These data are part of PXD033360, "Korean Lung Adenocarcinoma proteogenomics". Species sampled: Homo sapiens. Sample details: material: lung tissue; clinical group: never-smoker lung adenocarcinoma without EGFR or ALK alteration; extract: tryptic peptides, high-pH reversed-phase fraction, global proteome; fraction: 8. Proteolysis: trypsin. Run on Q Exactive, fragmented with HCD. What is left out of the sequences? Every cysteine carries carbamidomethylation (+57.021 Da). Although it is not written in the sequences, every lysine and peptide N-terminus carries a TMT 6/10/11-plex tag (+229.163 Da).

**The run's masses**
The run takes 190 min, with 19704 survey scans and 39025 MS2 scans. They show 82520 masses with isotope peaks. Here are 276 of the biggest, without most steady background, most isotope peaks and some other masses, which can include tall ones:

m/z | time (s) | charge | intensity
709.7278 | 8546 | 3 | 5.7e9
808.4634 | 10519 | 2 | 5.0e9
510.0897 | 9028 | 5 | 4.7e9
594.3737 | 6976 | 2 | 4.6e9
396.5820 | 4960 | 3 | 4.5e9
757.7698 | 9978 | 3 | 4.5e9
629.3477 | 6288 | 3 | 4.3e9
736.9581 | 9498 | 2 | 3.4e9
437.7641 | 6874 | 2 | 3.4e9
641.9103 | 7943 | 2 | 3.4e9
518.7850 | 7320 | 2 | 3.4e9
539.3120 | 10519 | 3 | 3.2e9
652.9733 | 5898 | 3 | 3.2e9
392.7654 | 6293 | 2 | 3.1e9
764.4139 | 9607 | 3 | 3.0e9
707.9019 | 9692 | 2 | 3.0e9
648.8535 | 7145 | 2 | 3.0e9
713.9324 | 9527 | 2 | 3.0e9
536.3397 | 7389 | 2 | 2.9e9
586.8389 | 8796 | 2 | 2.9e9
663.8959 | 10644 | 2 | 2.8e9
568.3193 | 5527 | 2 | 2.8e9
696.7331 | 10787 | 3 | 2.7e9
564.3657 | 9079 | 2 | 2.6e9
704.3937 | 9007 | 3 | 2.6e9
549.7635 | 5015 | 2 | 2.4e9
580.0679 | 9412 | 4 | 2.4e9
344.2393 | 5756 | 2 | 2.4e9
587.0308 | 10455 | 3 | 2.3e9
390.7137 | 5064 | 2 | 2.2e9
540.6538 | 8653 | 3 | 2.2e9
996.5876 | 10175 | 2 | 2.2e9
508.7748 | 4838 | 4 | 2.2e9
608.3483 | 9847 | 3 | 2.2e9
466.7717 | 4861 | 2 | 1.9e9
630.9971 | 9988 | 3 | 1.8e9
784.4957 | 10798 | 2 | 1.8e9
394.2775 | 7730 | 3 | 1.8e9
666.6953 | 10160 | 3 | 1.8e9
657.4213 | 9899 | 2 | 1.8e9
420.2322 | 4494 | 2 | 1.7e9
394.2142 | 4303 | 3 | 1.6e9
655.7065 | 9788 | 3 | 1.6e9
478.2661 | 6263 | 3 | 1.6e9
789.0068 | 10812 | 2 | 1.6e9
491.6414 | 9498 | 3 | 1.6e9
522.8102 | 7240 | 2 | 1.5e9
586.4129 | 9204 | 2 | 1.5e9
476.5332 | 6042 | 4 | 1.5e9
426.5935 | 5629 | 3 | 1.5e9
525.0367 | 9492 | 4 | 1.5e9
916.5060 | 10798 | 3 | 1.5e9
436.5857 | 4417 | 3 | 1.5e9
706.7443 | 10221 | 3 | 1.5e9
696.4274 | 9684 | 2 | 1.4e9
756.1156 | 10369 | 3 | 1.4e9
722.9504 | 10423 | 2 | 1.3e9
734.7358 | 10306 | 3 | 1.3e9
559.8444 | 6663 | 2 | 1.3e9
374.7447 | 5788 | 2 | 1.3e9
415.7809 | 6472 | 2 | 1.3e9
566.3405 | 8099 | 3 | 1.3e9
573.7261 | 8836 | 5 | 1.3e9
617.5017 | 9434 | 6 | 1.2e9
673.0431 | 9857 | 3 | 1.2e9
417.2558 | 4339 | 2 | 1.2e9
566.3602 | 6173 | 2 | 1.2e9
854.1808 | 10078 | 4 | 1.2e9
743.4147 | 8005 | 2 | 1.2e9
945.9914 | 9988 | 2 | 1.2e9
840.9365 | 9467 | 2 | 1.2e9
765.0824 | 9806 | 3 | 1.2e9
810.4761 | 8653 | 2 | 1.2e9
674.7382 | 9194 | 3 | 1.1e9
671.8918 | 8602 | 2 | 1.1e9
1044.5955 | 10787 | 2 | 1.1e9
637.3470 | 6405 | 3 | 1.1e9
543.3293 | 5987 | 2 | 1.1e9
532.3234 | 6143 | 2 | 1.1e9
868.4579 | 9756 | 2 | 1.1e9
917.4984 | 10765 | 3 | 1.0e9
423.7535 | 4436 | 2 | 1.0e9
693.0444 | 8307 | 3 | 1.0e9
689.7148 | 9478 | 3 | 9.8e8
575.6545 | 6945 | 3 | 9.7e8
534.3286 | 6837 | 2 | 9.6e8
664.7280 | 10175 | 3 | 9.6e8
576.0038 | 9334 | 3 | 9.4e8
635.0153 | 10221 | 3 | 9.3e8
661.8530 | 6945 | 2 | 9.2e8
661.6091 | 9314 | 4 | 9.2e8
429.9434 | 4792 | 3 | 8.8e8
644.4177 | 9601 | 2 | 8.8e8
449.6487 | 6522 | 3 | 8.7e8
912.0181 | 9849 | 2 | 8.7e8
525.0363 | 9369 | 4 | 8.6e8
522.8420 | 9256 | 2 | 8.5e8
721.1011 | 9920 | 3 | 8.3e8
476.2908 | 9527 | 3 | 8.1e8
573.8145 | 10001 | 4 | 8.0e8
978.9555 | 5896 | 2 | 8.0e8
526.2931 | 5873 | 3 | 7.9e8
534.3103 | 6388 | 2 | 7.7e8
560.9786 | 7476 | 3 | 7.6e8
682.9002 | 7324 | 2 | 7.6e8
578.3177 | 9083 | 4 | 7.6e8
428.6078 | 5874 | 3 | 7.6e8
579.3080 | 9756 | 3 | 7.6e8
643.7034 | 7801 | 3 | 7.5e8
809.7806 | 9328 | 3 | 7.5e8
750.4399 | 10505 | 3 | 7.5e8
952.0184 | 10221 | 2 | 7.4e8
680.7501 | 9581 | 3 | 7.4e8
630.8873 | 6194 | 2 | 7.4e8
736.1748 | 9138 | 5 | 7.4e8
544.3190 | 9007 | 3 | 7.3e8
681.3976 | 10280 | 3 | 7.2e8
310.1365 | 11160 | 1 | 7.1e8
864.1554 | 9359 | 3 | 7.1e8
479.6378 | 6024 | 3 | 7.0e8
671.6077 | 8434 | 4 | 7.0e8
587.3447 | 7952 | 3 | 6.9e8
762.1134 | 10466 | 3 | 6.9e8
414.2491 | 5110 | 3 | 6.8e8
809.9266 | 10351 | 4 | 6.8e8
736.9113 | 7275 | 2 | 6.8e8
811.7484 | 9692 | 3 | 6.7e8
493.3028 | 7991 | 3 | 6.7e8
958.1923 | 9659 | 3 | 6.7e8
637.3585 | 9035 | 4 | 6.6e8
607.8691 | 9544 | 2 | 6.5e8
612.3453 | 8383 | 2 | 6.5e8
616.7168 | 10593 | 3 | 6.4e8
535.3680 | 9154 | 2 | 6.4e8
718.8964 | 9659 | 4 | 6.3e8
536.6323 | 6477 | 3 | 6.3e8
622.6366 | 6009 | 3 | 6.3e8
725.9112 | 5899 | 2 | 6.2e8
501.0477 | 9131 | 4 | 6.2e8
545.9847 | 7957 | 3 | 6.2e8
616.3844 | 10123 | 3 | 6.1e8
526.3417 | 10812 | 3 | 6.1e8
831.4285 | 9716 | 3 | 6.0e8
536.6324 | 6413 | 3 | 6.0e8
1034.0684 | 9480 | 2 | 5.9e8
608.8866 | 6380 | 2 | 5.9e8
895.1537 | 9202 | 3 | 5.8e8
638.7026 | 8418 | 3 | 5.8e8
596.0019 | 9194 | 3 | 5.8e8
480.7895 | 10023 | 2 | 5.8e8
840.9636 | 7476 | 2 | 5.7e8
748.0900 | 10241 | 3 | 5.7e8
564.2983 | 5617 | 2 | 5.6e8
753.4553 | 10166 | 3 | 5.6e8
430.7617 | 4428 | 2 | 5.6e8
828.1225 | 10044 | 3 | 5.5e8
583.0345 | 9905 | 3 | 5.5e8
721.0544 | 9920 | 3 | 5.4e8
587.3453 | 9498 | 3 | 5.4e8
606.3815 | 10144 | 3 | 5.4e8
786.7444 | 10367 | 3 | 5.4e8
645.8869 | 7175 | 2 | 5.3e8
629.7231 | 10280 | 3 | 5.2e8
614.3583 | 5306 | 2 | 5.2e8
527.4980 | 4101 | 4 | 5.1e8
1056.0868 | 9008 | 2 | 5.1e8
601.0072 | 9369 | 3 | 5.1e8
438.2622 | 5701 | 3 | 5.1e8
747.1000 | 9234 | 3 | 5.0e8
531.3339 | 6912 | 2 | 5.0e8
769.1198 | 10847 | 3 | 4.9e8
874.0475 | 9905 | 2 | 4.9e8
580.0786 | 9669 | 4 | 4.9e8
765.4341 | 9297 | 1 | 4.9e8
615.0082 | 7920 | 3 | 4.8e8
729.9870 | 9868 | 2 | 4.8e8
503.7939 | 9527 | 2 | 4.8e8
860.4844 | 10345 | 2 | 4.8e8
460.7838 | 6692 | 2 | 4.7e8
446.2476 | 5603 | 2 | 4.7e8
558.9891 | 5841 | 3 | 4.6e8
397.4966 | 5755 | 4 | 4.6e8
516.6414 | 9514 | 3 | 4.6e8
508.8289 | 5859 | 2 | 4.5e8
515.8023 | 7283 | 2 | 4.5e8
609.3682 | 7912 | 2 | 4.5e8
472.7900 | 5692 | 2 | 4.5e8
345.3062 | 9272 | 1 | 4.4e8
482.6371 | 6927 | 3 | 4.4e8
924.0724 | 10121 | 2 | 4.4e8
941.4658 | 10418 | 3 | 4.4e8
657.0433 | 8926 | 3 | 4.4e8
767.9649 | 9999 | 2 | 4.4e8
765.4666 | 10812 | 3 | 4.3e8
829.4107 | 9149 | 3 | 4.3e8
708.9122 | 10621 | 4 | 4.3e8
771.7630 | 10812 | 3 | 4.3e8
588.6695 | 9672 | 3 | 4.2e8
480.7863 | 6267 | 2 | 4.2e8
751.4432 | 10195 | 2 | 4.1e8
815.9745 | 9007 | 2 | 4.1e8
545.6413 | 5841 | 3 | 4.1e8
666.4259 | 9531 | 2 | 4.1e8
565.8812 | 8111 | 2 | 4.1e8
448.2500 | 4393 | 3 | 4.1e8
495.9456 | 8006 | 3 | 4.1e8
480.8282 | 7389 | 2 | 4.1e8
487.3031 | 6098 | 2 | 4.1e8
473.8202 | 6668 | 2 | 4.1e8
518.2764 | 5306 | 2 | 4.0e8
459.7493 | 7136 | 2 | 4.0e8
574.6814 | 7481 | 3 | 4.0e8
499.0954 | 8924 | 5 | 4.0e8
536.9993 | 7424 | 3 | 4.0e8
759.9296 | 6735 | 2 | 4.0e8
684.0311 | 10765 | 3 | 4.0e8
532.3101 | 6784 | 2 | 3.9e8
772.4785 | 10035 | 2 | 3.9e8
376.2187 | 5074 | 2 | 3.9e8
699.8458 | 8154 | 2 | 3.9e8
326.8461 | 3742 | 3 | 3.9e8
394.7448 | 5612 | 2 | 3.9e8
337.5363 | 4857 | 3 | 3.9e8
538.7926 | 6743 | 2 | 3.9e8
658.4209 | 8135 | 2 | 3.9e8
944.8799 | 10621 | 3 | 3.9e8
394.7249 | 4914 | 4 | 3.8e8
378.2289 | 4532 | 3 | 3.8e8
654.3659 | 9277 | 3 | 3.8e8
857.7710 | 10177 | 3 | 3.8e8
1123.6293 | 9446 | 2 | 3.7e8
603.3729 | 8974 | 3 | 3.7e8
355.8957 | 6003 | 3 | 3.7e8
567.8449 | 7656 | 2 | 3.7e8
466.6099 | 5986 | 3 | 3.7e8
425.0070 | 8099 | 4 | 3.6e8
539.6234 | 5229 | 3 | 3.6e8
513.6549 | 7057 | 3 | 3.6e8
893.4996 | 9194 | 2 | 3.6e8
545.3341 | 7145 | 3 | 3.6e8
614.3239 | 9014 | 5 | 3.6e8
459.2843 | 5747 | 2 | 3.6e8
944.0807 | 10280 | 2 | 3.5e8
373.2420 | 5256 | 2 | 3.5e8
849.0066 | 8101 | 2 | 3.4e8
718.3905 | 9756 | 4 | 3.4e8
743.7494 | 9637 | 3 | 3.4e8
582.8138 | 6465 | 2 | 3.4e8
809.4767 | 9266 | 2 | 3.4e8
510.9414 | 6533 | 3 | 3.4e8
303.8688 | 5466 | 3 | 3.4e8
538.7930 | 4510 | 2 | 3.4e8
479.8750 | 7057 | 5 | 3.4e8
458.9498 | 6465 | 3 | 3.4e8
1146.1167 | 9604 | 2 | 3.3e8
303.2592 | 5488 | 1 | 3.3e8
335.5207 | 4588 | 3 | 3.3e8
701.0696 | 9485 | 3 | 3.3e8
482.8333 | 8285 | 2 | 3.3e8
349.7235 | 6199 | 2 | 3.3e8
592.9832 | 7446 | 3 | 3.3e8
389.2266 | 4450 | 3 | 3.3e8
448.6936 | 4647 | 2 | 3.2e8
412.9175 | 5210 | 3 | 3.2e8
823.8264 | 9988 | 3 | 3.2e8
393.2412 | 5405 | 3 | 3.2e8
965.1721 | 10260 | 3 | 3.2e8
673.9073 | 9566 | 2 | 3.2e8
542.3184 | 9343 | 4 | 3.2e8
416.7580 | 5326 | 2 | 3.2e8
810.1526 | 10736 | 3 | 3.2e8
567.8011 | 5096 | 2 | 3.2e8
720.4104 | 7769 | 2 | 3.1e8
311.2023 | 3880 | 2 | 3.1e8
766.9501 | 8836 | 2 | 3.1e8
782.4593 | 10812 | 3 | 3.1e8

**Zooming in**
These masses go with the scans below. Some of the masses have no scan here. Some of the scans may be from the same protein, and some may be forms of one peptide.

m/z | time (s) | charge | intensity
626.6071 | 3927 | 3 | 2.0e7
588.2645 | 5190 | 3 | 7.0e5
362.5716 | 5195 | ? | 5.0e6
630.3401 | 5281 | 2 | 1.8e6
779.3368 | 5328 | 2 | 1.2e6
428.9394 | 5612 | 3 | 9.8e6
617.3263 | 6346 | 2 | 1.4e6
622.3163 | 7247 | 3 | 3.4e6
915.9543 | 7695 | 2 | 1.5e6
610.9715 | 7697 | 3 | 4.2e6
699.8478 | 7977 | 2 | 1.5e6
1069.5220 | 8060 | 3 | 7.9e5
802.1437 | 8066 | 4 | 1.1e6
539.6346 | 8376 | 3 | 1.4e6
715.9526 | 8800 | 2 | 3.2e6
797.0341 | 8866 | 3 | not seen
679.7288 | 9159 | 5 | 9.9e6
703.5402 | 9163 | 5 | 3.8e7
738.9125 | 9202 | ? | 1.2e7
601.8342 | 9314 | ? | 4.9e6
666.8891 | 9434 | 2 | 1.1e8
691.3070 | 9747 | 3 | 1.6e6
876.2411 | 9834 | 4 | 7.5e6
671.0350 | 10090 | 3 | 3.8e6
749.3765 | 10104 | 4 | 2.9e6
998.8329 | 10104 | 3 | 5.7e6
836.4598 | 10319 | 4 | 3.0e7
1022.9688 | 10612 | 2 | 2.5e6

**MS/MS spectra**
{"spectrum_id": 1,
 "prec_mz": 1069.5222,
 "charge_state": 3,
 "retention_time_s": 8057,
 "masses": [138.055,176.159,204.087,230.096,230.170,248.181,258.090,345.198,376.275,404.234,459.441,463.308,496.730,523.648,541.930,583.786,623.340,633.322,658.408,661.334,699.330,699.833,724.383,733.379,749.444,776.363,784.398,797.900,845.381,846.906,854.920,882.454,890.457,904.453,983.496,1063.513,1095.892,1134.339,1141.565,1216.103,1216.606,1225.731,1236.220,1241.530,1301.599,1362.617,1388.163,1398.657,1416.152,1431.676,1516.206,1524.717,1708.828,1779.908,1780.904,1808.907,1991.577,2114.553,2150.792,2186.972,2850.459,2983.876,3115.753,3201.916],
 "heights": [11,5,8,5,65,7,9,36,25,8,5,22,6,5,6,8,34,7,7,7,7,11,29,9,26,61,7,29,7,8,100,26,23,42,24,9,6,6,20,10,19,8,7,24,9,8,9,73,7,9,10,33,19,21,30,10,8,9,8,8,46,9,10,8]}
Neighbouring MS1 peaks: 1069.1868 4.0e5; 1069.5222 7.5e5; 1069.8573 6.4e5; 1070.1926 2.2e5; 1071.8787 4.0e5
Labelled peaks: 230.096: int. PC-28, 230.170: cleaved tag, 258.090: int. PC, 345.198: b1, 376.275: y1, 404.234: a2, 463.308: y2, 583.786: b8(2+), 623.340: y3, 633.322: b9(2+), 661.334: b4, 699.833: y11(2+), 724.383: y4, 733.379: b11(2+), 776.363: b5, 797.900: b12(2+), 845.381: b6-18, 854.920: b13(2+), 882.454: y6, 904.453: b14(2+), 983.496: y7, 1063.513: parent-17(3+), 1141.565: y9, 1301.599: y10, 1398.657: y11, 1708.828: b13
Peptide: DSTQDSFRVVTENVPCGTTGTTCSK selected as M+1
Conf.: confident, 99%

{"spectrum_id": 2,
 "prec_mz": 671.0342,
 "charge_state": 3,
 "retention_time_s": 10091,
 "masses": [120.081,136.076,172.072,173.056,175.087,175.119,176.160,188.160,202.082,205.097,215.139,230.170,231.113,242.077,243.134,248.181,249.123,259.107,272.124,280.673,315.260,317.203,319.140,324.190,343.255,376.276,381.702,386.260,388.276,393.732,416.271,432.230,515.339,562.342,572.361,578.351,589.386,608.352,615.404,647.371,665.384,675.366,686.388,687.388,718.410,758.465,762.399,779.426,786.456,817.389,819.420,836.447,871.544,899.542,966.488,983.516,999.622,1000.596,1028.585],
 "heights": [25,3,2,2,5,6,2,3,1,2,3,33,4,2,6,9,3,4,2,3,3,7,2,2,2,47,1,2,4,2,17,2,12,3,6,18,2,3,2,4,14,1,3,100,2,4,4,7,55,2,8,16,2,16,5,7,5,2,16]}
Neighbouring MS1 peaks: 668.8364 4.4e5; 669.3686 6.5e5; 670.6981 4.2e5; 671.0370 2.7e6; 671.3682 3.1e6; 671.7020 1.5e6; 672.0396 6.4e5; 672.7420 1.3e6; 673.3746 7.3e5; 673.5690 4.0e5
Labelled peaks: 120.081: imm F, 172.072: int. GN, 173.056: int. GD, 202.082: int. NS, 205.097: int. FG, 215.139: int. LE-28, 230.170: cleaved tag, 243.134: int. LE, 272.124: int. VGD, 317.203: b1, 319.140: int. FGN, 324.190: y3-18(2+), 376.276: y1, 381.702: y4-17(2+), 388.276: a2, 416.271: b2, 515.339: b3, 572.361: b4, 578.351: y2, 647.371: y3-18, 665.384: y3, 687.388: b5, 758.465: a6, 762.399: y4-17, 779.426: y4, 786.456: b6, 819.420: y5-17, 836.447: y5, 871.544: a7, 899.542: b7, 966.488: y6-17, 983.516: y6, 1028.585: b8
Peptide: SVVGDVLEFGNSW[+15.9949]K
Conf.: probable, 90%

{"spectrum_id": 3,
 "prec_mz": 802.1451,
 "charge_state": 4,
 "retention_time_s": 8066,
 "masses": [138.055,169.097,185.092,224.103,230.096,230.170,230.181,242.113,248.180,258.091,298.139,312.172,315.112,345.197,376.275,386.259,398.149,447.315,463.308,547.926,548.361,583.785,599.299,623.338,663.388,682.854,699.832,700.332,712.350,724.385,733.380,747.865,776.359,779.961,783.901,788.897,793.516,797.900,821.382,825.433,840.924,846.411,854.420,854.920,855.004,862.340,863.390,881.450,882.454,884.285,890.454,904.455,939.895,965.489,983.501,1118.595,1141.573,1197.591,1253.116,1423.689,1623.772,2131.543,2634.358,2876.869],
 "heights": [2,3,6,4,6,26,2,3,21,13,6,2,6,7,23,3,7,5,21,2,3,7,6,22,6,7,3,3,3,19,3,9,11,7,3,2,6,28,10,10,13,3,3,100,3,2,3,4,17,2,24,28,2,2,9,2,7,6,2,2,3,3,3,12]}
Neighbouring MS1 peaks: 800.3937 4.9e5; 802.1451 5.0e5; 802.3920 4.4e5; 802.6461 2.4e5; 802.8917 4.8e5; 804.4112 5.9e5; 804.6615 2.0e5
Labelled peaks: 230.096: int. PC-28, 230.170: cleaved tag, 258.091: int. PC, 312.172: y3(2+), 315.112: int. PCG, 345.197: b1, 376.275: y1, 463.308: y2, 583.785: b8(2+), 623.338: y3, 682.854: b10(2+), 699.832: y11(2+), 700.332: y11(2+) M+1, 724.385: y4, 733.380: b11(2+), 776.359: b5, 788.897: b12-18(2+), 797.900: b12(2+), 825.433: y5, 846.411: b13-17(2+), 854.920: b13(2+), 863.390: b6, 882.454: y6, 904.455: b14(2+), 965.489: y7-18, 983.501: y7, 1141.573: y9
Peptide: DSTQDSFRVVTENVPCGTTGTTCSK
Conf.: confident, 99%

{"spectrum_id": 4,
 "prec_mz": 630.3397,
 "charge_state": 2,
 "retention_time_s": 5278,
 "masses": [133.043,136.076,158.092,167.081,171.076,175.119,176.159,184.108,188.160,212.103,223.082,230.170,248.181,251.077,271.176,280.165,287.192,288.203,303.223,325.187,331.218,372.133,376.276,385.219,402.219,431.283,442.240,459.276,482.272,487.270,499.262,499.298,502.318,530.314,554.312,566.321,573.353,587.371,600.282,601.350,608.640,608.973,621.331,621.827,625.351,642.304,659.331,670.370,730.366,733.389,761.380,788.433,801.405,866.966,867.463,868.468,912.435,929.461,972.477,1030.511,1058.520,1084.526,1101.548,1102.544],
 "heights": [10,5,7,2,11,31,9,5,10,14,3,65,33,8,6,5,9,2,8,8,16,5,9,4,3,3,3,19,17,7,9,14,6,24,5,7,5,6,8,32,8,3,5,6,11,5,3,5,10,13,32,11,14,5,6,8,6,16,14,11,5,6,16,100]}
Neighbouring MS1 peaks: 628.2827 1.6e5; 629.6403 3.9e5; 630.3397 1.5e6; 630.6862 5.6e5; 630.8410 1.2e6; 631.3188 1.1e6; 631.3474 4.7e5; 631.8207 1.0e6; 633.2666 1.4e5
Labelled peaks: 133.043: imm C(cam), 158.092: y1-17, 175.119: y1, 230.170: cleaved tag, 271.176: y2-17, 288.203: y2, 303.223: a1, 325.187: int. PNI, 331.218: b1, 372.133: int. CPN, 385.219: y3-17, 431.283: a2, 459.276: b2, 482.272: y4-17, 499.298: y4, 502.318: a3, 530.314: b3, 573.353: a4, 601.350: b4, 621.331: parent-18(2+), 621.827: parent-17(2+), 642.304: y5-17, 659.331: y5, 730.366: y6, 733.389: a5, 761.380: b5, 801.405: y7, 912.435: y8-17, 929.461: y8, 972.477: b7
Peptide: TQAACPNIR
Conf.: confident, 99%

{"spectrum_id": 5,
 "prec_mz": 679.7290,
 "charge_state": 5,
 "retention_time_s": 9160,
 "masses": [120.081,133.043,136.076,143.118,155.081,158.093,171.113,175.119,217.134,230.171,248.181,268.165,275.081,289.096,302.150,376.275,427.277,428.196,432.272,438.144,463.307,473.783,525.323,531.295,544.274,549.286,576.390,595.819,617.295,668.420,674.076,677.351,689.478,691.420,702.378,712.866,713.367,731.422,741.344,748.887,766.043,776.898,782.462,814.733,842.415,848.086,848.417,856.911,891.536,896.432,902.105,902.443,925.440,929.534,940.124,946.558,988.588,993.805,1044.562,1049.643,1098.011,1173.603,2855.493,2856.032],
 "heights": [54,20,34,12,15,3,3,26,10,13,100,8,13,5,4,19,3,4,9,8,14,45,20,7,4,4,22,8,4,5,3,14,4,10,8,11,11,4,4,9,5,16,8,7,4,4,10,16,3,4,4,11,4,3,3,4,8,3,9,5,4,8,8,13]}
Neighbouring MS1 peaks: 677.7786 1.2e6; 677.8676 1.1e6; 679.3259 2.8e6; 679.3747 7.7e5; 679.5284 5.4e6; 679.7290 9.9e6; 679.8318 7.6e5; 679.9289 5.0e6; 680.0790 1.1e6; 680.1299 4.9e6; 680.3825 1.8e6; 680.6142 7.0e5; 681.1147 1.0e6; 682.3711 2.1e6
Labelled peaks: 120.081: imm F, 133.043: imm C(cam), 136.076: imm Y, 158.093: y1-17, 175.119: y1, 230.171: cleaved tag, 268.165: int. PGL, 289.096: int. CGA, 427.277: y3-17, 428.196: int. PGLC, 438.144: int. CNY, 473.783: y7(2+), 531.295: y8(2+), 595.819: y9(2+), 617.295: y15(3+), 668.420: y5-17, 677.351: y10(2+), 712.866: y11(2+), 713.367: y11(2+) M+1, 776.898: y13(2+), 782.462: y6-17, 856.911: y14(2+), 925.440: y15(2+), 929.534: y7-17, 946.558: y7, 1044.562: y8-17, 1098.011: y18-18(2+), 1173.603: y9-17
Peptide: FPGLCNYVFSEHCGAAYEDFNIQLRR selected as M+2
Conf.: probable, 85%

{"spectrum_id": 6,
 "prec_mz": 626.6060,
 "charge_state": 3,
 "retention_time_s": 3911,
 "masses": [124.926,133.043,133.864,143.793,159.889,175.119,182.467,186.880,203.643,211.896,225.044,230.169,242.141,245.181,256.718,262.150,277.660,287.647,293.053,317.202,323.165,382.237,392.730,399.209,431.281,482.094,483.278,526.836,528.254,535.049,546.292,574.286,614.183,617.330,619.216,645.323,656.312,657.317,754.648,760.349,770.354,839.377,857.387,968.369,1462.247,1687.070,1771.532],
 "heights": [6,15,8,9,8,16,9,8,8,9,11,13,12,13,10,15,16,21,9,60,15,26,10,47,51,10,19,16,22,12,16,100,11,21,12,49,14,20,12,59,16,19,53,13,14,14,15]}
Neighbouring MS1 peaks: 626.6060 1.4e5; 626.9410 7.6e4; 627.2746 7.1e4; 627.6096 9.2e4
Labelled peaks: 133.043: imm C(cam), 175.119: y1, 230.169: cleaved tag, 262.150: y2, 317.202: b1, 399.209: y3, 528.254: y4, 546.292: a3, 574.286: b3, 617.330: a4, 645.323: b4, 656.312: y5, 760.349: b5, 770.354: y6, 839.377: y7-18, 857.387: y7
Peptide: SPCADTCSNQEHSR
Conf.: confident, 99%

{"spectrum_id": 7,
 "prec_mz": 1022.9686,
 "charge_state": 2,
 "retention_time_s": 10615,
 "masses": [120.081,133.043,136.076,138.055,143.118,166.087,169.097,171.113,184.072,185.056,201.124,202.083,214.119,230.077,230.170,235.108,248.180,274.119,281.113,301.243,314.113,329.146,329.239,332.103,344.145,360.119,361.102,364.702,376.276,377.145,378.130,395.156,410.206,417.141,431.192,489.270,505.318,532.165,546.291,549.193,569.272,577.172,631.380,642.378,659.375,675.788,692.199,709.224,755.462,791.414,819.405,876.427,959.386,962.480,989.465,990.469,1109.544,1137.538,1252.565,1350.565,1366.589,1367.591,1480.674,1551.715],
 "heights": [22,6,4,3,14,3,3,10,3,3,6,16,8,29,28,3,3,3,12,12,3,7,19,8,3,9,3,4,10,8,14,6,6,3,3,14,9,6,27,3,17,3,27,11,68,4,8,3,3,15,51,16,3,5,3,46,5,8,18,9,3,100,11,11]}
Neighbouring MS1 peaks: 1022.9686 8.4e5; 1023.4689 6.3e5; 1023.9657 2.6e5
Labelled peaks: 120.081: imm F, 133.043: imm C(cam), 143.118: int. GL-28, 166.087: y1, 171.113: int. GL, 202.083: int. ND-28, 214.119: int. VN, 230.077: int. ND, 230.170: cleaved tag, 281.113: y2, 301.243: a1, 329.146: int. VND, 329.239: b1, 332.103: int. CGN, 344.145: int. DDI, 377.145: y3-18, 378.130: y3-17, 395.156: y3, 489.270: b2, 546.291: b3, 631.380: a4, 659.375: b4, 791.414: a5, 819.405: b5, 876.427: b6, 962.480: a7, 990.469: b7, 1109.544: a8, 1137.538: b8, 1252.565: b9, 1350.565: b10-17, 1367.591: b10, 1480.674: b11, 1551.715: b12
Peptide: VCGLCGNFDDIAVNDF
Conf.: confident, 99%

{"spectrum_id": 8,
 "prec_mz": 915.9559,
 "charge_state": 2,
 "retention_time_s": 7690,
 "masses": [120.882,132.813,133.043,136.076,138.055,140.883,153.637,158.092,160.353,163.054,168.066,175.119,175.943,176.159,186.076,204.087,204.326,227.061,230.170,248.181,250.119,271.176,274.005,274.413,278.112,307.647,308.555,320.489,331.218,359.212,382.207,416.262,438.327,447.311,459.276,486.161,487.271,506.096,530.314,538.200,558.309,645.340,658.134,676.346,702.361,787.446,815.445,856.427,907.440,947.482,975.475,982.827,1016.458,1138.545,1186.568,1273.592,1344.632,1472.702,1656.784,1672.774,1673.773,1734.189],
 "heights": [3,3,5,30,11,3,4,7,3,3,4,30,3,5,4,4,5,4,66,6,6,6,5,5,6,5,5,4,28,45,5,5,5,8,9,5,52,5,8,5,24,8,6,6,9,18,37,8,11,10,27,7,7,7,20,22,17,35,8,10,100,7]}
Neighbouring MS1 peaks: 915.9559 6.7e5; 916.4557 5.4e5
Labelled peaks: 133.043: imm C(cam), 136.076: imm Y, 158.092: y1-17, 175.119: y1, 230.170: cleaved tag, 250.119: int. YN-28, 271.176: y2-17, 278.112: int. YN, 331.218: a1, 359.212: b1, 416.262: y3, 459.276: a2, 487.271: b2, 530.314: a3, 558.309: b3, 645.340: b4, 676.346: y5-17, 702.361: b5, 787.446: a6, 815.445: b6, 856.427: y6, 907.440: parent-17(2+), 947.482: a7, 975.475: b7, 1016.458: y7, 1138.545: b8, 1186.568: y9, 1273.592: y10, 1344.632: y11, 1472.702: y12, 1656.784: b12
Peptide: EQASGLCYNYQIR
Conf.: confident, 99%

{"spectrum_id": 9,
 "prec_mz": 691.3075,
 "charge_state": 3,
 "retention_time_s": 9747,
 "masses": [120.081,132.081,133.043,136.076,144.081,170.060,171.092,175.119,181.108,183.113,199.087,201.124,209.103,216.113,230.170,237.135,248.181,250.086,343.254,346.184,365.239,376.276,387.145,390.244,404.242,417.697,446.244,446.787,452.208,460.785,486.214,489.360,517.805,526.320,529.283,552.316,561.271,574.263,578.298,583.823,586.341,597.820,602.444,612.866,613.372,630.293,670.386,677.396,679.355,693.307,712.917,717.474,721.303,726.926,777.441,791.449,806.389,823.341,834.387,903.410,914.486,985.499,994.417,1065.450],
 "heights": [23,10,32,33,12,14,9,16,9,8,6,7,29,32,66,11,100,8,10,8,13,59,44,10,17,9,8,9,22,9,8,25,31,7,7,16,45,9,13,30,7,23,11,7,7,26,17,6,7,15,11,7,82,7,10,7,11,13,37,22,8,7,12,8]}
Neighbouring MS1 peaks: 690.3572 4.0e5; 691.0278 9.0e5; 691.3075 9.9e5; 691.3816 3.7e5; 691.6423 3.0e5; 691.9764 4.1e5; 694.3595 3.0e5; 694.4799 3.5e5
Labelled peaks: 133.043: imm C(cam), 136.076: imm Y, 230.170: cleaved tag, 250.086: y2, 387.145: y3, 446.244: b2, 486.214: y4, 561.271: b3, 693.307: a4, 721.303: b4, 806.389: a5, 823.341: y7, 834.387: b5, 994.417: b6, 1065.450: b7
Peptide: SEDCLCAALSSYVHAC
Conf.: confident, 99%

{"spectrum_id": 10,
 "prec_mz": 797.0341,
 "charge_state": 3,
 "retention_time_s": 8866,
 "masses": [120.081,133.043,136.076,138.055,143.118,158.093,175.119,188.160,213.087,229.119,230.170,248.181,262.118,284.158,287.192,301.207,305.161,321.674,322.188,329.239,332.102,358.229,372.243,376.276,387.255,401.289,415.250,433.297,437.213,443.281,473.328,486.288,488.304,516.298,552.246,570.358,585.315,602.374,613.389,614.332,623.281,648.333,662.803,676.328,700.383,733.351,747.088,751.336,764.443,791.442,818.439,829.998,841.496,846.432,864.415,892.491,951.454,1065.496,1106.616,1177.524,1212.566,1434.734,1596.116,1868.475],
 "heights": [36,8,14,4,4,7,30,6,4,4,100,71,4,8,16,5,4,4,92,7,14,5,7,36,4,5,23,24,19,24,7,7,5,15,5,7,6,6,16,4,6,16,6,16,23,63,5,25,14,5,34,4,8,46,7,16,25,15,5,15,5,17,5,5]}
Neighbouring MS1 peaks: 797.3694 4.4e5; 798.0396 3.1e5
Labelled peaks: 120.081: imm F, 133.043: imm C(cam), 158.093: y1-17, 175.119: y1, 230.170: cleaved tag, 262.118: int. NF, 287.192: b1, 305.161: y2-17, 322.188: y2, 332.102: int. CGN, 387.255: a2, 415.250: b2, 437.213: y3, 488.304: a3, 516.298: b3, 552.246: y4, 623.281: y5, 648.333: a4, 676.328: b4, 733.351: b5, 751.336: y6, 818.439: a6, 846.432: b6, 864.415: y7, 951.454: y8, 1065.496: y9, 1177.524: b9, 1212.566: y10
Peptide: GQTCGLCGNFNSIQADDFR
Conf.: confident, 99%
Probable co-eluting peptide: GAQVDFSQELIR, 2+, precursor 796.43. Ions: 358.229: b2, 401.289: y3, 486.288: b3, 700.383: b5, 892.491: y7

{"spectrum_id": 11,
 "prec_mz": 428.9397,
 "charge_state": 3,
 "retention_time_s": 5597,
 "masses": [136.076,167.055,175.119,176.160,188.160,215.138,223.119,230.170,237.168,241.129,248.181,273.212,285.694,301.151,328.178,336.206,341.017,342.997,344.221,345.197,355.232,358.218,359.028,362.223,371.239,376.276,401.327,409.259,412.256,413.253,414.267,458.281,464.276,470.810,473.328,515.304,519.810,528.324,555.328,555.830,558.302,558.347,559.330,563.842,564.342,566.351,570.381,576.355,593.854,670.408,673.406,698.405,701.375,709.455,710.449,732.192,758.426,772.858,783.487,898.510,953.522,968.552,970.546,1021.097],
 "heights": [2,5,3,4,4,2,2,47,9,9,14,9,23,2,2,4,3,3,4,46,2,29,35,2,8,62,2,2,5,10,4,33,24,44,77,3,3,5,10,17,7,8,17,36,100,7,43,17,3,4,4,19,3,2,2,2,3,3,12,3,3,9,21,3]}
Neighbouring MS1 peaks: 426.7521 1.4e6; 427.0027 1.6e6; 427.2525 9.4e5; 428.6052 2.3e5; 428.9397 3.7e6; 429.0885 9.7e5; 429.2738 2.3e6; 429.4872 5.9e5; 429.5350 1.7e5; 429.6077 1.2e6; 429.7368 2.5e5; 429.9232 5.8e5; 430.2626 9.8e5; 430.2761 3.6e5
Labelled peaks: 215.138: int. IT, 230.170: cleaved tag, 237.168: y2(2+), 285.694: y3(2+), 345.197: b1, 355.232: y4-17(2+), 358.218: b4(2+), 371.239: int. ITR, 376.276: y1, 414.267: y5(2+), 458.281: b2, 470.810: y6(2+), 473.328: y2, 559.330: b3, 570.381: y3, 698.405: b4-17, 709.455: y4-17
Peptide: DITRPPK
Conf.: confident, 99%

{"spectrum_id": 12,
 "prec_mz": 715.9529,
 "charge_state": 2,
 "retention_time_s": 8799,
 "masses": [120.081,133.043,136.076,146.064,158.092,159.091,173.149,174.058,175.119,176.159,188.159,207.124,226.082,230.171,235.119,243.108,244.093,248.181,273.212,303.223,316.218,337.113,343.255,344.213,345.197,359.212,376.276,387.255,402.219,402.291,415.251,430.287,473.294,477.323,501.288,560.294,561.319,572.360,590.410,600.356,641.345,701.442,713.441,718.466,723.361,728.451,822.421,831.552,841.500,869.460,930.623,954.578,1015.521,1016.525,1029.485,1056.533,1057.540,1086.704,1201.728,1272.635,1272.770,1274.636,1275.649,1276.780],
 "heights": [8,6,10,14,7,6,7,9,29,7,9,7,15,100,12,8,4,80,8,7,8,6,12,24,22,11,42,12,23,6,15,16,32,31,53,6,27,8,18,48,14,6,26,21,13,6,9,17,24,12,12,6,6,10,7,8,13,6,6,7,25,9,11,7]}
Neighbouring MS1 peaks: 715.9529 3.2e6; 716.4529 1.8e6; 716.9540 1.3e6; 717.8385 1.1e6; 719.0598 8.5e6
Labelled peaks: 230.171: cleaved tag, 345.197: b1, 376.276: y1, 402.219: b2, 473.294: a3, 477.323: y2, 501.288: b3, 572.360: a4, 590.410: y3, 600.356: b4, 701.442: y4-17, 713.441: b5, 718.466: y4, 831.552: y5, 841.500: b6, 930.623: y6, 954.578: b7, 1086.704: y8
Peptide: DGVVIQLTK
Conf.: confident, 99%

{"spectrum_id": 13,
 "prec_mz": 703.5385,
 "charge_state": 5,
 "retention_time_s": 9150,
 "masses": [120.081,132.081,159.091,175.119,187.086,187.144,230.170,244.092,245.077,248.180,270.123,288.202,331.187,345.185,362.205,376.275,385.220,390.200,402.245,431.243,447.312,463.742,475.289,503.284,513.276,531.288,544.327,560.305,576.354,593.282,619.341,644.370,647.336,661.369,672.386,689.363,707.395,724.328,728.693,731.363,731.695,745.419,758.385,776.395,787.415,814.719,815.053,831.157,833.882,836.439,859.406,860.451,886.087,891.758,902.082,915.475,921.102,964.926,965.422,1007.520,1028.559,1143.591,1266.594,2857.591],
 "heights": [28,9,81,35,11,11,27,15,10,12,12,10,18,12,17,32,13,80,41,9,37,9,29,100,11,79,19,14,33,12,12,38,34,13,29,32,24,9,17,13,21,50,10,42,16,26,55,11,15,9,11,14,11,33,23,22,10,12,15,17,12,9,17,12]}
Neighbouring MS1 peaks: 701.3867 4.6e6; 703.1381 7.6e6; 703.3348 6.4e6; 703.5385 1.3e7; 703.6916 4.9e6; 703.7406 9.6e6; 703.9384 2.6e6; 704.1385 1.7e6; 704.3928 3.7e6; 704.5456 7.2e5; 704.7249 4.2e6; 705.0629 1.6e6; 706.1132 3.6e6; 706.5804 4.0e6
Labelled peaks: 120.081: imm F, 159.091: imm W, 175.119: y1, 230.170: cleaved tag, 244.092: int. EN, 288.202: y2, 362.205: a1, 385.220: y3-17, 390.200: b1, 402.245: y3, 475.289: a2, 503.284: b2, 513.276: y4-18, 531.288: y4, 644.370: y5, 661.369: a3, 689.363: b3, 745.419: y6, 758.385: b4-18, 776.395: b4, 860.451: y7, 1007.520: y8, 1266.594: y11
Peptide: CLWSPWMDVSRP[+15.9949]GRGTDSGDFDTLENLR selected as M+1
Conf.: possible, 50%
Close rivals: CLWSPWM[+15.9949]DVSRPGRGTDSGDFDTLENLR selected as M+1 (unlikely, 30%)
The fragments leave the site open.

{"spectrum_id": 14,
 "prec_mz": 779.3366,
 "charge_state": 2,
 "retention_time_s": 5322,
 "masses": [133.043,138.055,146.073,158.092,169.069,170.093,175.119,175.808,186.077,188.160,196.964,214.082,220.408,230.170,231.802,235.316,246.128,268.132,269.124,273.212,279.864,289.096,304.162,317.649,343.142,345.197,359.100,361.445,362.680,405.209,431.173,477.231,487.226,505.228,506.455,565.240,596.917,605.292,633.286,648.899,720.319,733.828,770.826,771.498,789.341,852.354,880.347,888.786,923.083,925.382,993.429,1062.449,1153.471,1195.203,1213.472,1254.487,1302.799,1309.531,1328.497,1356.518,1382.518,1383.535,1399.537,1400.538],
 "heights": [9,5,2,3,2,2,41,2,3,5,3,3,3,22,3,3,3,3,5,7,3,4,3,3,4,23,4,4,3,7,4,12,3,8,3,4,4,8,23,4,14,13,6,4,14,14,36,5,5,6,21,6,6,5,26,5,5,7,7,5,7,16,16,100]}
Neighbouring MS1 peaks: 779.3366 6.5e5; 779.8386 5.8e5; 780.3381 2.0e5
Labelled peaks: 133.043: imm C(cam), 158.092: y1-17, 175.119: y1, 230.170: cleaved tag, 289.096: int. CQ, 304.162: y2, 345.197: b1, 405.209: y3, 477.231: a2, 505.228: b2, 565.240: y4, 605.292: a3, 633.286: b3, 720.319: b4, 770.826: parent-17(2+), 852.354: a5, 880.347: b5, 925.382: y7, 993.429: b6, 1153.471: b7, 1213.472: y9
Peptide: N[+0.9840]CQSCLCTER
Conf.: confident, 99%

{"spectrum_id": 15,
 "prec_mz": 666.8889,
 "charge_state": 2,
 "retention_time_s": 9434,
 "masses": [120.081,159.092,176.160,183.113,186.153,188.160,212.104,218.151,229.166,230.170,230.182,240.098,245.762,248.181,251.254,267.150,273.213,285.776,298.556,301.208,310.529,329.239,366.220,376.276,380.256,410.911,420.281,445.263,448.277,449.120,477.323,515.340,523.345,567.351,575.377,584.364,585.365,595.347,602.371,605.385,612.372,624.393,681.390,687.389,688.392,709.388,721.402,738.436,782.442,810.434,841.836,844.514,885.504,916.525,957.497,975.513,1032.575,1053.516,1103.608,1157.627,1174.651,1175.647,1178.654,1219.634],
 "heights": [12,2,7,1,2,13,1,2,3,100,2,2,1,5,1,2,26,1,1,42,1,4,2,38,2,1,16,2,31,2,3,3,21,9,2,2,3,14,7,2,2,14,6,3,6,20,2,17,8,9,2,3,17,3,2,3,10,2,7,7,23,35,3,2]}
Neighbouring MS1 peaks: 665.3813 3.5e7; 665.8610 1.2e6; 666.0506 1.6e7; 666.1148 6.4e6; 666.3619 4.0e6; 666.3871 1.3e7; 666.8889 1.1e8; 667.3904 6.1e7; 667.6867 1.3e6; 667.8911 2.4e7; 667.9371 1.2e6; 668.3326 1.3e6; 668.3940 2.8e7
Labelled peaks: 120.081: imm F, 230.170: cleaved tag, 273.213: a1, 301.208: b1, 376.276: y1, 420.281: a2, 448.277: b2, 523.345: y2, 567.351: a3, 595.347: b3, 624.393: y3, 681.390: a4, 709.388: b4, 721.402: y4-17, 738.436: y4, 782.442: a5, 810.434: b5, 885.504: y5, 957.497: b6, 1032.575: y6
Peptide: AFFNTFK
Conf.: confident, 99%

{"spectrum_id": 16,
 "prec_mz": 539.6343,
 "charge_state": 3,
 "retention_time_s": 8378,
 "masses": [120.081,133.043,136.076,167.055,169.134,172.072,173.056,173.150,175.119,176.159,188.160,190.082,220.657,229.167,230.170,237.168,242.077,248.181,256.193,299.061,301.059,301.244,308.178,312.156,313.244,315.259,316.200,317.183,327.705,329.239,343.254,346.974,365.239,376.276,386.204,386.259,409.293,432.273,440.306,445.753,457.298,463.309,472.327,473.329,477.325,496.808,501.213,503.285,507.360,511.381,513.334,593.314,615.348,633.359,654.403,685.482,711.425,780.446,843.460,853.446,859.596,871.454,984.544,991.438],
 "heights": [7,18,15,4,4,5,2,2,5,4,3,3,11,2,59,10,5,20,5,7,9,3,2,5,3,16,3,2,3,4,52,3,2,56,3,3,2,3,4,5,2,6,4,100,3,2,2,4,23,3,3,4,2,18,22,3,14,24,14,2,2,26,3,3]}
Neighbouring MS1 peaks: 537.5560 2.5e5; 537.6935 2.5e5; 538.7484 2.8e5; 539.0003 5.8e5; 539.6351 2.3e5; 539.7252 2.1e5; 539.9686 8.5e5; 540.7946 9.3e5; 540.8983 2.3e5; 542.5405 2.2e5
Labelled peaks: 133.043: imm C(cam), 173.056: int. DG, 230.170: cleaved tag, 237.168: y2(2+), 312.156: int. PVD, 315.259: a1, 317.183: y3(2+), 343.254: b1, 376.276: y1, 440.306: b2, 473.329: y2, 511.381: a3, 615.348: y3-18, 633.359: y3, 654.403: b4, 711.425: b5, 843.460: a6, 853.446: b6-18, 871.454: b6, 984.544: b7
Peptide: IPVDGCICPK
Conf.: confident, 99%

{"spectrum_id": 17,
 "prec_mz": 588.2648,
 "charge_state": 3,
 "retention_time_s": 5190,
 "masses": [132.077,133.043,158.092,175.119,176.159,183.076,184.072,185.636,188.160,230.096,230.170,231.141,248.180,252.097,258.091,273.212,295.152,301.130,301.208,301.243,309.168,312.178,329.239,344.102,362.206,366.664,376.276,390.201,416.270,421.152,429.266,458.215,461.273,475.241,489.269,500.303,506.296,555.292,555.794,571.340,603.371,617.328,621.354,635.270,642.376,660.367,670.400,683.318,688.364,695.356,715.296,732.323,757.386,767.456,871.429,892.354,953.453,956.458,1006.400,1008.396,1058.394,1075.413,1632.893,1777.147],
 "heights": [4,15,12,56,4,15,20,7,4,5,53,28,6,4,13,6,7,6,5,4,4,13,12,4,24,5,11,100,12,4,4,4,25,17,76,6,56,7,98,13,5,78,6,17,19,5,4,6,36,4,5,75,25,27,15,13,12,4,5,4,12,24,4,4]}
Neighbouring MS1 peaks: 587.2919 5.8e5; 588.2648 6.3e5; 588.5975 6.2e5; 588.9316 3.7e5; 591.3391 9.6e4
Labelled peaks: 133.043: imm C(cam), 158.092: y1-17, 175.119: y1, 184.072: int. S[-18.0106]N, 230.096: int. CP-28, 230.170: cleaved tag, 258.091: int. CP, 295.152: y2-17, 301.130: int. YH, 312.178: y2, 344.102: int. S[-18.0106]NC, 362.206: a1, 366.664: y5(2+), 390.201: b1, 421.152: int. PCY, 458.215: y3-17, 461.273: a2, 475.241: y3, 489.269: b2, 617.328: b3, 635.270: y4, 660.367: a4, 688.364: b4, 715.296: y5-17, 732.323: y5, 757.386: b5, 871.429: b6, 892.354: y6, 1006.400: y7, 1058.394: y8-17, 1075.413: y8
Peptide: CVQAS[-18.0106]NCPCYHR
Conf.: probable, 90%

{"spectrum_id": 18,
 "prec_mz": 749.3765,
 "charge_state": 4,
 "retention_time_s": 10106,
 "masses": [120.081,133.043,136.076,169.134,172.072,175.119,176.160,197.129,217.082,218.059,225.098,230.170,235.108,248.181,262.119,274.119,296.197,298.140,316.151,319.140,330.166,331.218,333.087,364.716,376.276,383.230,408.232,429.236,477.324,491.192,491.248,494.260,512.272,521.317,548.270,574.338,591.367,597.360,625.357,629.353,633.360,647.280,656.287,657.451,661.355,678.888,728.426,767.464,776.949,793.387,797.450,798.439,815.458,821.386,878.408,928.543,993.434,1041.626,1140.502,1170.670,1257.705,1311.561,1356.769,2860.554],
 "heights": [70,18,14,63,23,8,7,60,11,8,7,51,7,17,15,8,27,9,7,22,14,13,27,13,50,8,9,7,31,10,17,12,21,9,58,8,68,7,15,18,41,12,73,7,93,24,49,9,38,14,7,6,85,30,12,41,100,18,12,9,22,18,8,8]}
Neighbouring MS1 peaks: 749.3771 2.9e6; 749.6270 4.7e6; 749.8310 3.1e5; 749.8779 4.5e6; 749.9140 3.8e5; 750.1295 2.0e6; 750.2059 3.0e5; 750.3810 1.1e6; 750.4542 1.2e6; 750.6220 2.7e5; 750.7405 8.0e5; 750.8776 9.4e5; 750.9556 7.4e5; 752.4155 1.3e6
Labelled peaks: 120.081: imm F, 133.043: imm C(cam), 169.134: int. PV-28, 172.072: int. NG, 197.129: int. PV, 217.082: int. SE, 218.059: int. CG, 225.098: int. SH, 230.170: cleaved tag, 262.119: int. FN, 296.197: int. PVV, 298.140: int. VSE-18, 316.151: int. VSE, 319.140: int. FNG, 330.166: int. SEL, 331.218: b1, 333.087: int. CGD, 364.716: y4(2+), 376.276: y1, 383.230: int. PVVS, 408.232: y5(2+), 429.236: int. VSEL, 477.324: y2, 491.248: b2, 512.272: int. PVVSE, 521.317: y7(2+), 548.270: b3, 574.338: y3-17, 591.367: y3, 625.357: int. PVVSEL, 629.353: y9(2+), 633.360: a4, 661.355: b4, 678.888: y10(2+), 728.426: y4, 776.949: y12(2+), 793.387: a5, 797.450: y5-18, 798.439: y5-17, 815.458: y5, 821.386: b5, 878.408: b6, 928.543: y6, 993.434: b7, 1041.626: y7, 1140.502: b8, 1170.670: y8, 1257.705: y9, 1311.561: b10, 1356.769: y10
Peptide: TCGLCGDFNGMPVVSELLSHNTK
Conf.: confident, 99%

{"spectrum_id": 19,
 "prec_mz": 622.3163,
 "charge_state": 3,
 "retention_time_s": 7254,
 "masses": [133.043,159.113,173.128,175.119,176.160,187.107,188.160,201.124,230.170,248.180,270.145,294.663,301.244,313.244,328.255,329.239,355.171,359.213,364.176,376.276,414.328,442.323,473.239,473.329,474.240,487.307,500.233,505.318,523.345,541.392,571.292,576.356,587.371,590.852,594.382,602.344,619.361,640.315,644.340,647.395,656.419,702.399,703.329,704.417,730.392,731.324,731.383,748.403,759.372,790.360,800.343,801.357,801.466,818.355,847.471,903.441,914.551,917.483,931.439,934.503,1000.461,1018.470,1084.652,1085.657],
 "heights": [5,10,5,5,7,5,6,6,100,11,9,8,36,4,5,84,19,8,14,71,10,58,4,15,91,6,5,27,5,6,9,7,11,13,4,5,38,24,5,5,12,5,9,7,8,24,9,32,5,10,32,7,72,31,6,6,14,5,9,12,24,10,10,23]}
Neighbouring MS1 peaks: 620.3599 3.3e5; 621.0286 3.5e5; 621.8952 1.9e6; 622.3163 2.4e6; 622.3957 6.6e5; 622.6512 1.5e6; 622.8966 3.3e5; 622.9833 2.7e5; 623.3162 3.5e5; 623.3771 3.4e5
Labelled peaks: 133.043: imm C(cam), 230.170: cleaved tag, 359.213: b1, 376.276: y1, 474.240: b2, 487.307: y2-18, 505.318: y2, 571.292: b3, 619.361: y3, 703.329: a4, 730.392: y4-18, 731.324: b4, 731.383: y4-17, 748.403: y4, 790.360: a5, 800.343: b5-18, 818.355: b5, 847.471: y5, 903.441: a6, 917.483: y6-17, 931.439: b6, 934.503: y6, 1000.461: b7-18, 1018.470: b7
Peptide: EDPCSLSVENEK
Conf.: confident, 99%

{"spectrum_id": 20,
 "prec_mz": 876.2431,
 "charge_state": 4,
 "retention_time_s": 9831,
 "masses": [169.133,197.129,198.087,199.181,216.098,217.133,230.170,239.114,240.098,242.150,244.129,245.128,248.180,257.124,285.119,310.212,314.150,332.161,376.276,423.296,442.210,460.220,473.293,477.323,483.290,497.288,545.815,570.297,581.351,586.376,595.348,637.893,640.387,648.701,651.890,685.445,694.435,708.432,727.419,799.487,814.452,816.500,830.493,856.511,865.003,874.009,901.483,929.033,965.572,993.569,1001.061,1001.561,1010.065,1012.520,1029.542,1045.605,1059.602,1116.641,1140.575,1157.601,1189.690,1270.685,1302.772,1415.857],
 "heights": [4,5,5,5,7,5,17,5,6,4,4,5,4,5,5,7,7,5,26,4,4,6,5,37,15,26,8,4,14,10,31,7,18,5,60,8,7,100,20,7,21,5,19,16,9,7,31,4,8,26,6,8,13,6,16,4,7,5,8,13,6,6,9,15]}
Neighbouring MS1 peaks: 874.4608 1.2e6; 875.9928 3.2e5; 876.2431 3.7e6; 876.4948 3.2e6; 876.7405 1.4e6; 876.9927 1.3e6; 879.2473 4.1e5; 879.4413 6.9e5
Labelled peaks: 169.133: int. PV-28, 197.129: int. PV, 198.087: int. SQ-18, 216.098: int. SQ, 217.133: int. PF-28, 230.170: cleaved tag, 242.150: int. IQ, 244.129: int. SGV, 245.128: int. PF, 257.124: int. QQ, 310.212: int. PVL, 314.150: int. PFS-18, 332.161: int. PFS, 376.276: y1, 423.296: int. PVLL, 460.220: int. PFSQ, 473.293: b3, 477.323: y2, 483.290: int. LIQQ, 497.288: b8(2+), 545.815: b9(2+), 570.297: y8-18(2+), 586.376: b4, 595.348: b10(2+), 640.387: y3, 651.890: b11(2+), 685.445: b5, 708.432: b12(2+), 727.419: y4, 799.487: b6, 814.452: y5, 830.493: b14(2+), 856.511: b7, 865.003: b15-18(2+), 874.009: b15(2+), 901.483: y6, 929.033: b16-18(2+), 965.572: a8, 993.569: b8, 1001.061: b18-18(2+), 1001.561: b18-17(2+), 1010.065: b18(2+), 1012.520: y7-17, 1029.542: y7, 1059.602: b19(2+), 1140.575: y8-17, 1157.601: y8, 1189.690: b10, 1270.685: y9, 1302.772: b11, 1415.857: b12
Peptide: GSVLVNGHPVLLPFSQSGVLIQQSSSYTK selected as M+1
Conf.: confident, 99%

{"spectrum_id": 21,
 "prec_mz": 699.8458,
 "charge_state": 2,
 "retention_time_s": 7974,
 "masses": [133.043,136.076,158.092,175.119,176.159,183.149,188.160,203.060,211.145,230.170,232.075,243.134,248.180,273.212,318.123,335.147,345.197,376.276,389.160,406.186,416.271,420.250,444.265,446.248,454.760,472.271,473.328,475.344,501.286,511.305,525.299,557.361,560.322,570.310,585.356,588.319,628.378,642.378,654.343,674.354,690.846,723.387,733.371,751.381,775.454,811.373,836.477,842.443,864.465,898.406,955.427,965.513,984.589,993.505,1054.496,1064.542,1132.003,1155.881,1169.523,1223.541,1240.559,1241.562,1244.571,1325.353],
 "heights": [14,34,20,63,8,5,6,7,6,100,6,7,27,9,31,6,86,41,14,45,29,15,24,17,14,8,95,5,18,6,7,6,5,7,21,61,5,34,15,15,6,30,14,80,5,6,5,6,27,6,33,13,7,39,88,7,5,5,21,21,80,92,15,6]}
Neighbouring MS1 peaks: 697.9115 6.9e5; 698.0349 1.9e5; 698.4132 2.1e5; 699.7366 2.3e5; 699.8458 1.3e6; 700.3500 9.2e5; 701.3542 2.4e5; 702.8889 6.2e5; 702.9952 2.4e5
Labelled peaks: 133.043: imm C(cam), 136.076: imm Y, 158.092: y1-17, 175.119: y1, 230.170: cleaved tag, 232.075: int. AC, 243.134: int. LE, 318.123: y2-17, 335.147: y2, 345.197: b1, 389.160: y3-17, 406.186: y3, 416.271: a2, 444.265: b2, 501.286: b3, 560.322: a4, 570.310: b4-18, 588.319: b4, 690.846: parent-18(2+), 723.387: a5, 733.371: b5-18, 751.381: b5, 811.373: y6, 864.465: b6, 898.406: y7, 955.427: y8, 965.513: a7, 993.505: b7, 1054.496: y9, 1064.542: b8
Peptide: DVGSYLEACR
Conf.: confident, 99%

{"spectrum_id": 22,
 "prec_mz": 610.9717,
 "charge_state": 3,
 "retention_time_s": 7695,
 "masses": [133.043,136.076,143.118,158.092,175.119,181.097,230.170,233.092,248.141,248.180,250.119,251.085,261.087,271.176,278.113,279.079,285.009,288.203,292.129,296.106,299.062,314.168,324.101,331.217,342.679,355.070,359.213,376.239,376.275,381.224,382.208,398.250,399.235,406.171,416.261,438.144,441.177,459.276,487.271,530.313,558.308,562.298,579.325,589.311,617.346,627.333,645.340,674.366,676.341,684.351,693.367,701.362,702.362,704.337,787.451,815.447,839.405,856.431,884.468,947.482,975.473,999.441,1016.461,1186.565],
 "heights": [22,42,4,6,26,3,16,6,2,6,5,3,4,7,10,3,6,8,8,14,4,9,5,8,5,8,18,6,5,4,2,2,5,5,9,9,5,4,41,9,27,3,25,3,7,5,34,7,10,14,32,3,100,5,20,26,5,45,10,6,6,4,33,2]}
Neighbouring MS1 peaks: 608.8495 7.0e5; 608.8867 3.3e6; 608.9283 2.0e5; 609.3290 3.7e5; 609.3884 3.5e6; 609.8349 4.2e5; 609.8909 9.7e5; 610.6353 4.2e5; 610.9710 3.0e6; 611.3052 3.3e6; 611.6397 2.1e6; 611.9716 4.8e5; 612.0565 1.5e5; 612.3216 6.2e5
Same neutral mass as scan 8, at another charge and at about the same time. Shared peaks include that scan's b5, b6, b7, y1, y3, y6, y7 and y9.
Labelled peaks: 133.043: imm C(cam), 136.076: imm Y, 158.092: y1-17, 175.119: y1, 230.170: cleaved tag, 250.119: int. YN-28, 271.176: y2-17, 278.113: int. YN, 288.203: y2, 292.129: int. YQ, 296.106: int. CY-28, 324.101: int. CY, 331.217: a1, 359.213: b1, 398.250: y3-18, 399.235: y3-17, 406.171: int. NYQ, 416.261: y3, 438.144: int. CYN, 441.177: int. YNY, 459.276: a2, 487.271: b2, 530.313: a3, 558.308: b3, 562.298: y4-17, 579.325: y4, 617.346: a4, 627.333: b4-18, 645.340: b4, 674.366: a5, 676.341: y5-17, 684.351: b5-18, 693.367: y5, 702.362: b5, 787.451: a6, 815.447: b6, 839.405: y6-17, 856.431: y6, 947.482: a7, 975.473: b7, 999.441: y7-17, 1016.461: y7, 1186.565: y9
Peptide: EQASGLCYNYQIR
Conf.: confident, 99%

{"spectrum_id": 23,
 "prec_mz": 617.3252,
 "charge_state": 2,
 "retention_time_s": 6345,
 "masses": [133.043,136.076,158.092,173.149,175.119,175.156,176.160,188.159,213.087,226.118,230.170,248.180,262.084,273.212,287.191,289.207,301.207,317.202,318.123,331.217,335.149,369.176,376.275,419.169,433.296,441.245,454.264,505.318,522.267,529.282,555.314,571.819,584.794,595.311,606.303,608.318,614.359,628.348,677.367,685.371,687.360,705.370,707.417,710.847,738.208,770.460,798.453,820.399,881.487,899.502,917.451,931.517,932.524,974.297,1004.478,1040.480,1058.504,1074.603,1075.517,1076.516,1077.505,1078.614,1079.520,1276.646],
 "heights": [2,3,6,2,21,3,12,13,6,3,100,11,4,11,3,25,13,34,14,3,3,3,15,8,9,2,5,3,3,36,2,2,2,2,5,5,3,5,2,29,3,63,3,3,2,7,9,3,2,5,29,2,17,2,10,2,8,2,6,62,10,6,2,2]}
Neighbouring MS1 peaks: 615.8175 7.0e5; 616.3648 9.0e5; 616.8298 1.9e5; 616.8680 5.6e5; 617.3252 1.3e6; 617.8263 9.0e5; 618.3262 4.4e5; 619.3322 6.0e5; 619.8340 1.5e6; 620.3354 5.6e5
Labelled peaks: 133.043: imm C(cam), 158.092: y1-17, 175.119: y1, 213.087: int. PD, 230.170: cleaved tag, 262.084: int. TC, 289.207: a1, 317.202: b1, 318.123: y2-17, 335.149: y2, 369.176: int. PDVG, 419.169: y3-17, 529.282: b3, 606.303: y5, 608.318: parent-18(2+), 628.348: b4, 685.371: b5, 687.360: y6-18, 705.370: y6, 770.460: a6, 798.453: b6, 820.399: y7, 881.487: b7-18, 899.502: b7, 917.451: y8
Peptide: SPDVGLTCR
Conf.: confident, 99%

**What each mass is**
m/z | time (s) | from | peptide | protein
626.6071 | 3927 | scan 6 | SPCADTCSNQEHSR | MUC5AC
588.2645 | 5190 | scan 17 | CVQAS[-18.0106]NCPCYHR | MUC5AC
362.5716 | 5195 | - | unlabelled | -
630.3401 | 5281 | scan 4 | TQAACPNIR | MUC5AC
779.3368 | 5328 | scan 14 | N[+0.9840]CQSCLCTER | MUC5AC
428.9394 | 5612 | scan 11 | DITRPPK | MUC5AC
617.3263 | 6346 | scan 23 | SPDVGLTCR | MUC5AC
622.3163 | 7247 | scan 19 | EDPCSLSVENEK | MUC5AC
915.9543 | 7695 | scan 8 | EQASGLCYNYQIR | MUC5AC
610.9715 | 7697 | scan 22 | EQASGLCYNYQIR | MUC5AC
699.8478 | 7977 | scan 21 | DVGSYLEACR | MUC5AC
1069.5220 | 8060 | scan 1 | DSTQDSFRVVTENVPCGTTGTTCSK selected as M+1 | MUC5AC
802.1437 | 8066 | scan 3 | DSTQDSFRVVTENVPCGTTGTTCSK | MUC5AC
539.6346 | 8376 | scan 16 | IPVDGCICPK | MUC5AC
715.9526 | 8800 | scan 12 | DGVVIQLTK | MUC5AC
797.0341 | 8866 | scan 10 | GQTCGLCGNFNSIQADDFR | MUC5AC
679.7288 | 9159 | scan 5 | FPGLCNYVFSEHCGAAYEDFNIQLRR selected as M+2 | MUC5AC
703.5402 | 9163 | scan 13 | CLWSPWMDVSRP[+15.9949]GRGTDSGDFDTLENLR selected as M+1 (uncertain) | MUC5AC, if the peptide is right
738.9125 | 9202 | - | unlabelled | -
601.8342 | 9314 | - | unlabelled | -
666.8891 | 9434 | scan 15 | AFFNTFK | MUC5AC
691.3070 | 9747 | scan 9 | SEDCLCAALSSYVHAC | MUC5AC (or a close relative)
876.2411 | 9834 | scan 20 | GSVLVNGHPVLLPFSQSGVLIQQSSSYTK selected as M+1 | MUC5AC
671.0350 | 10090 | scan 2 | SVVGDVLEFGNSW[+15.9949]K | MUC5AC
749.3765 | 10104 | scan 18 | TCGLCGDFNGMPVVSELLSHNTK | MUC5AC
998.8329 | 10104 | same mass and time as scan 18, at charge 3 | TCGLCGDFNGMPVVSELLSHNTK | MUC5AC
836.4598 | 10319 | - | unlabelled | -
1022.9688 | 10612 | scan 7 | VCGLCGNFDDIAVNDF | MUC5AC

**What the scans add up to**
- Scans 1, 2, 3, 4, 5, 6, 7, 8, 9, 10, 11, 12, 14, 15, 16, 17, 18, 19, 20, 21, 22 and 23: 20 peptides of Mucin-5AC (MUC5AC, P98088). These scans cover residues 99-124, 141-178, 207-229, 283-292, 349-362, 565-583, 595-610, 614-625, 667-682, 736-745, 755-766, 938-962, 1032-1047, 1053-1066, 1255-1264, 1449-1457, 1460-1472 and 2052-2058 of its 5654 residues. 1 of the peptides could also come from a close relative. Scan 13 may belong here too.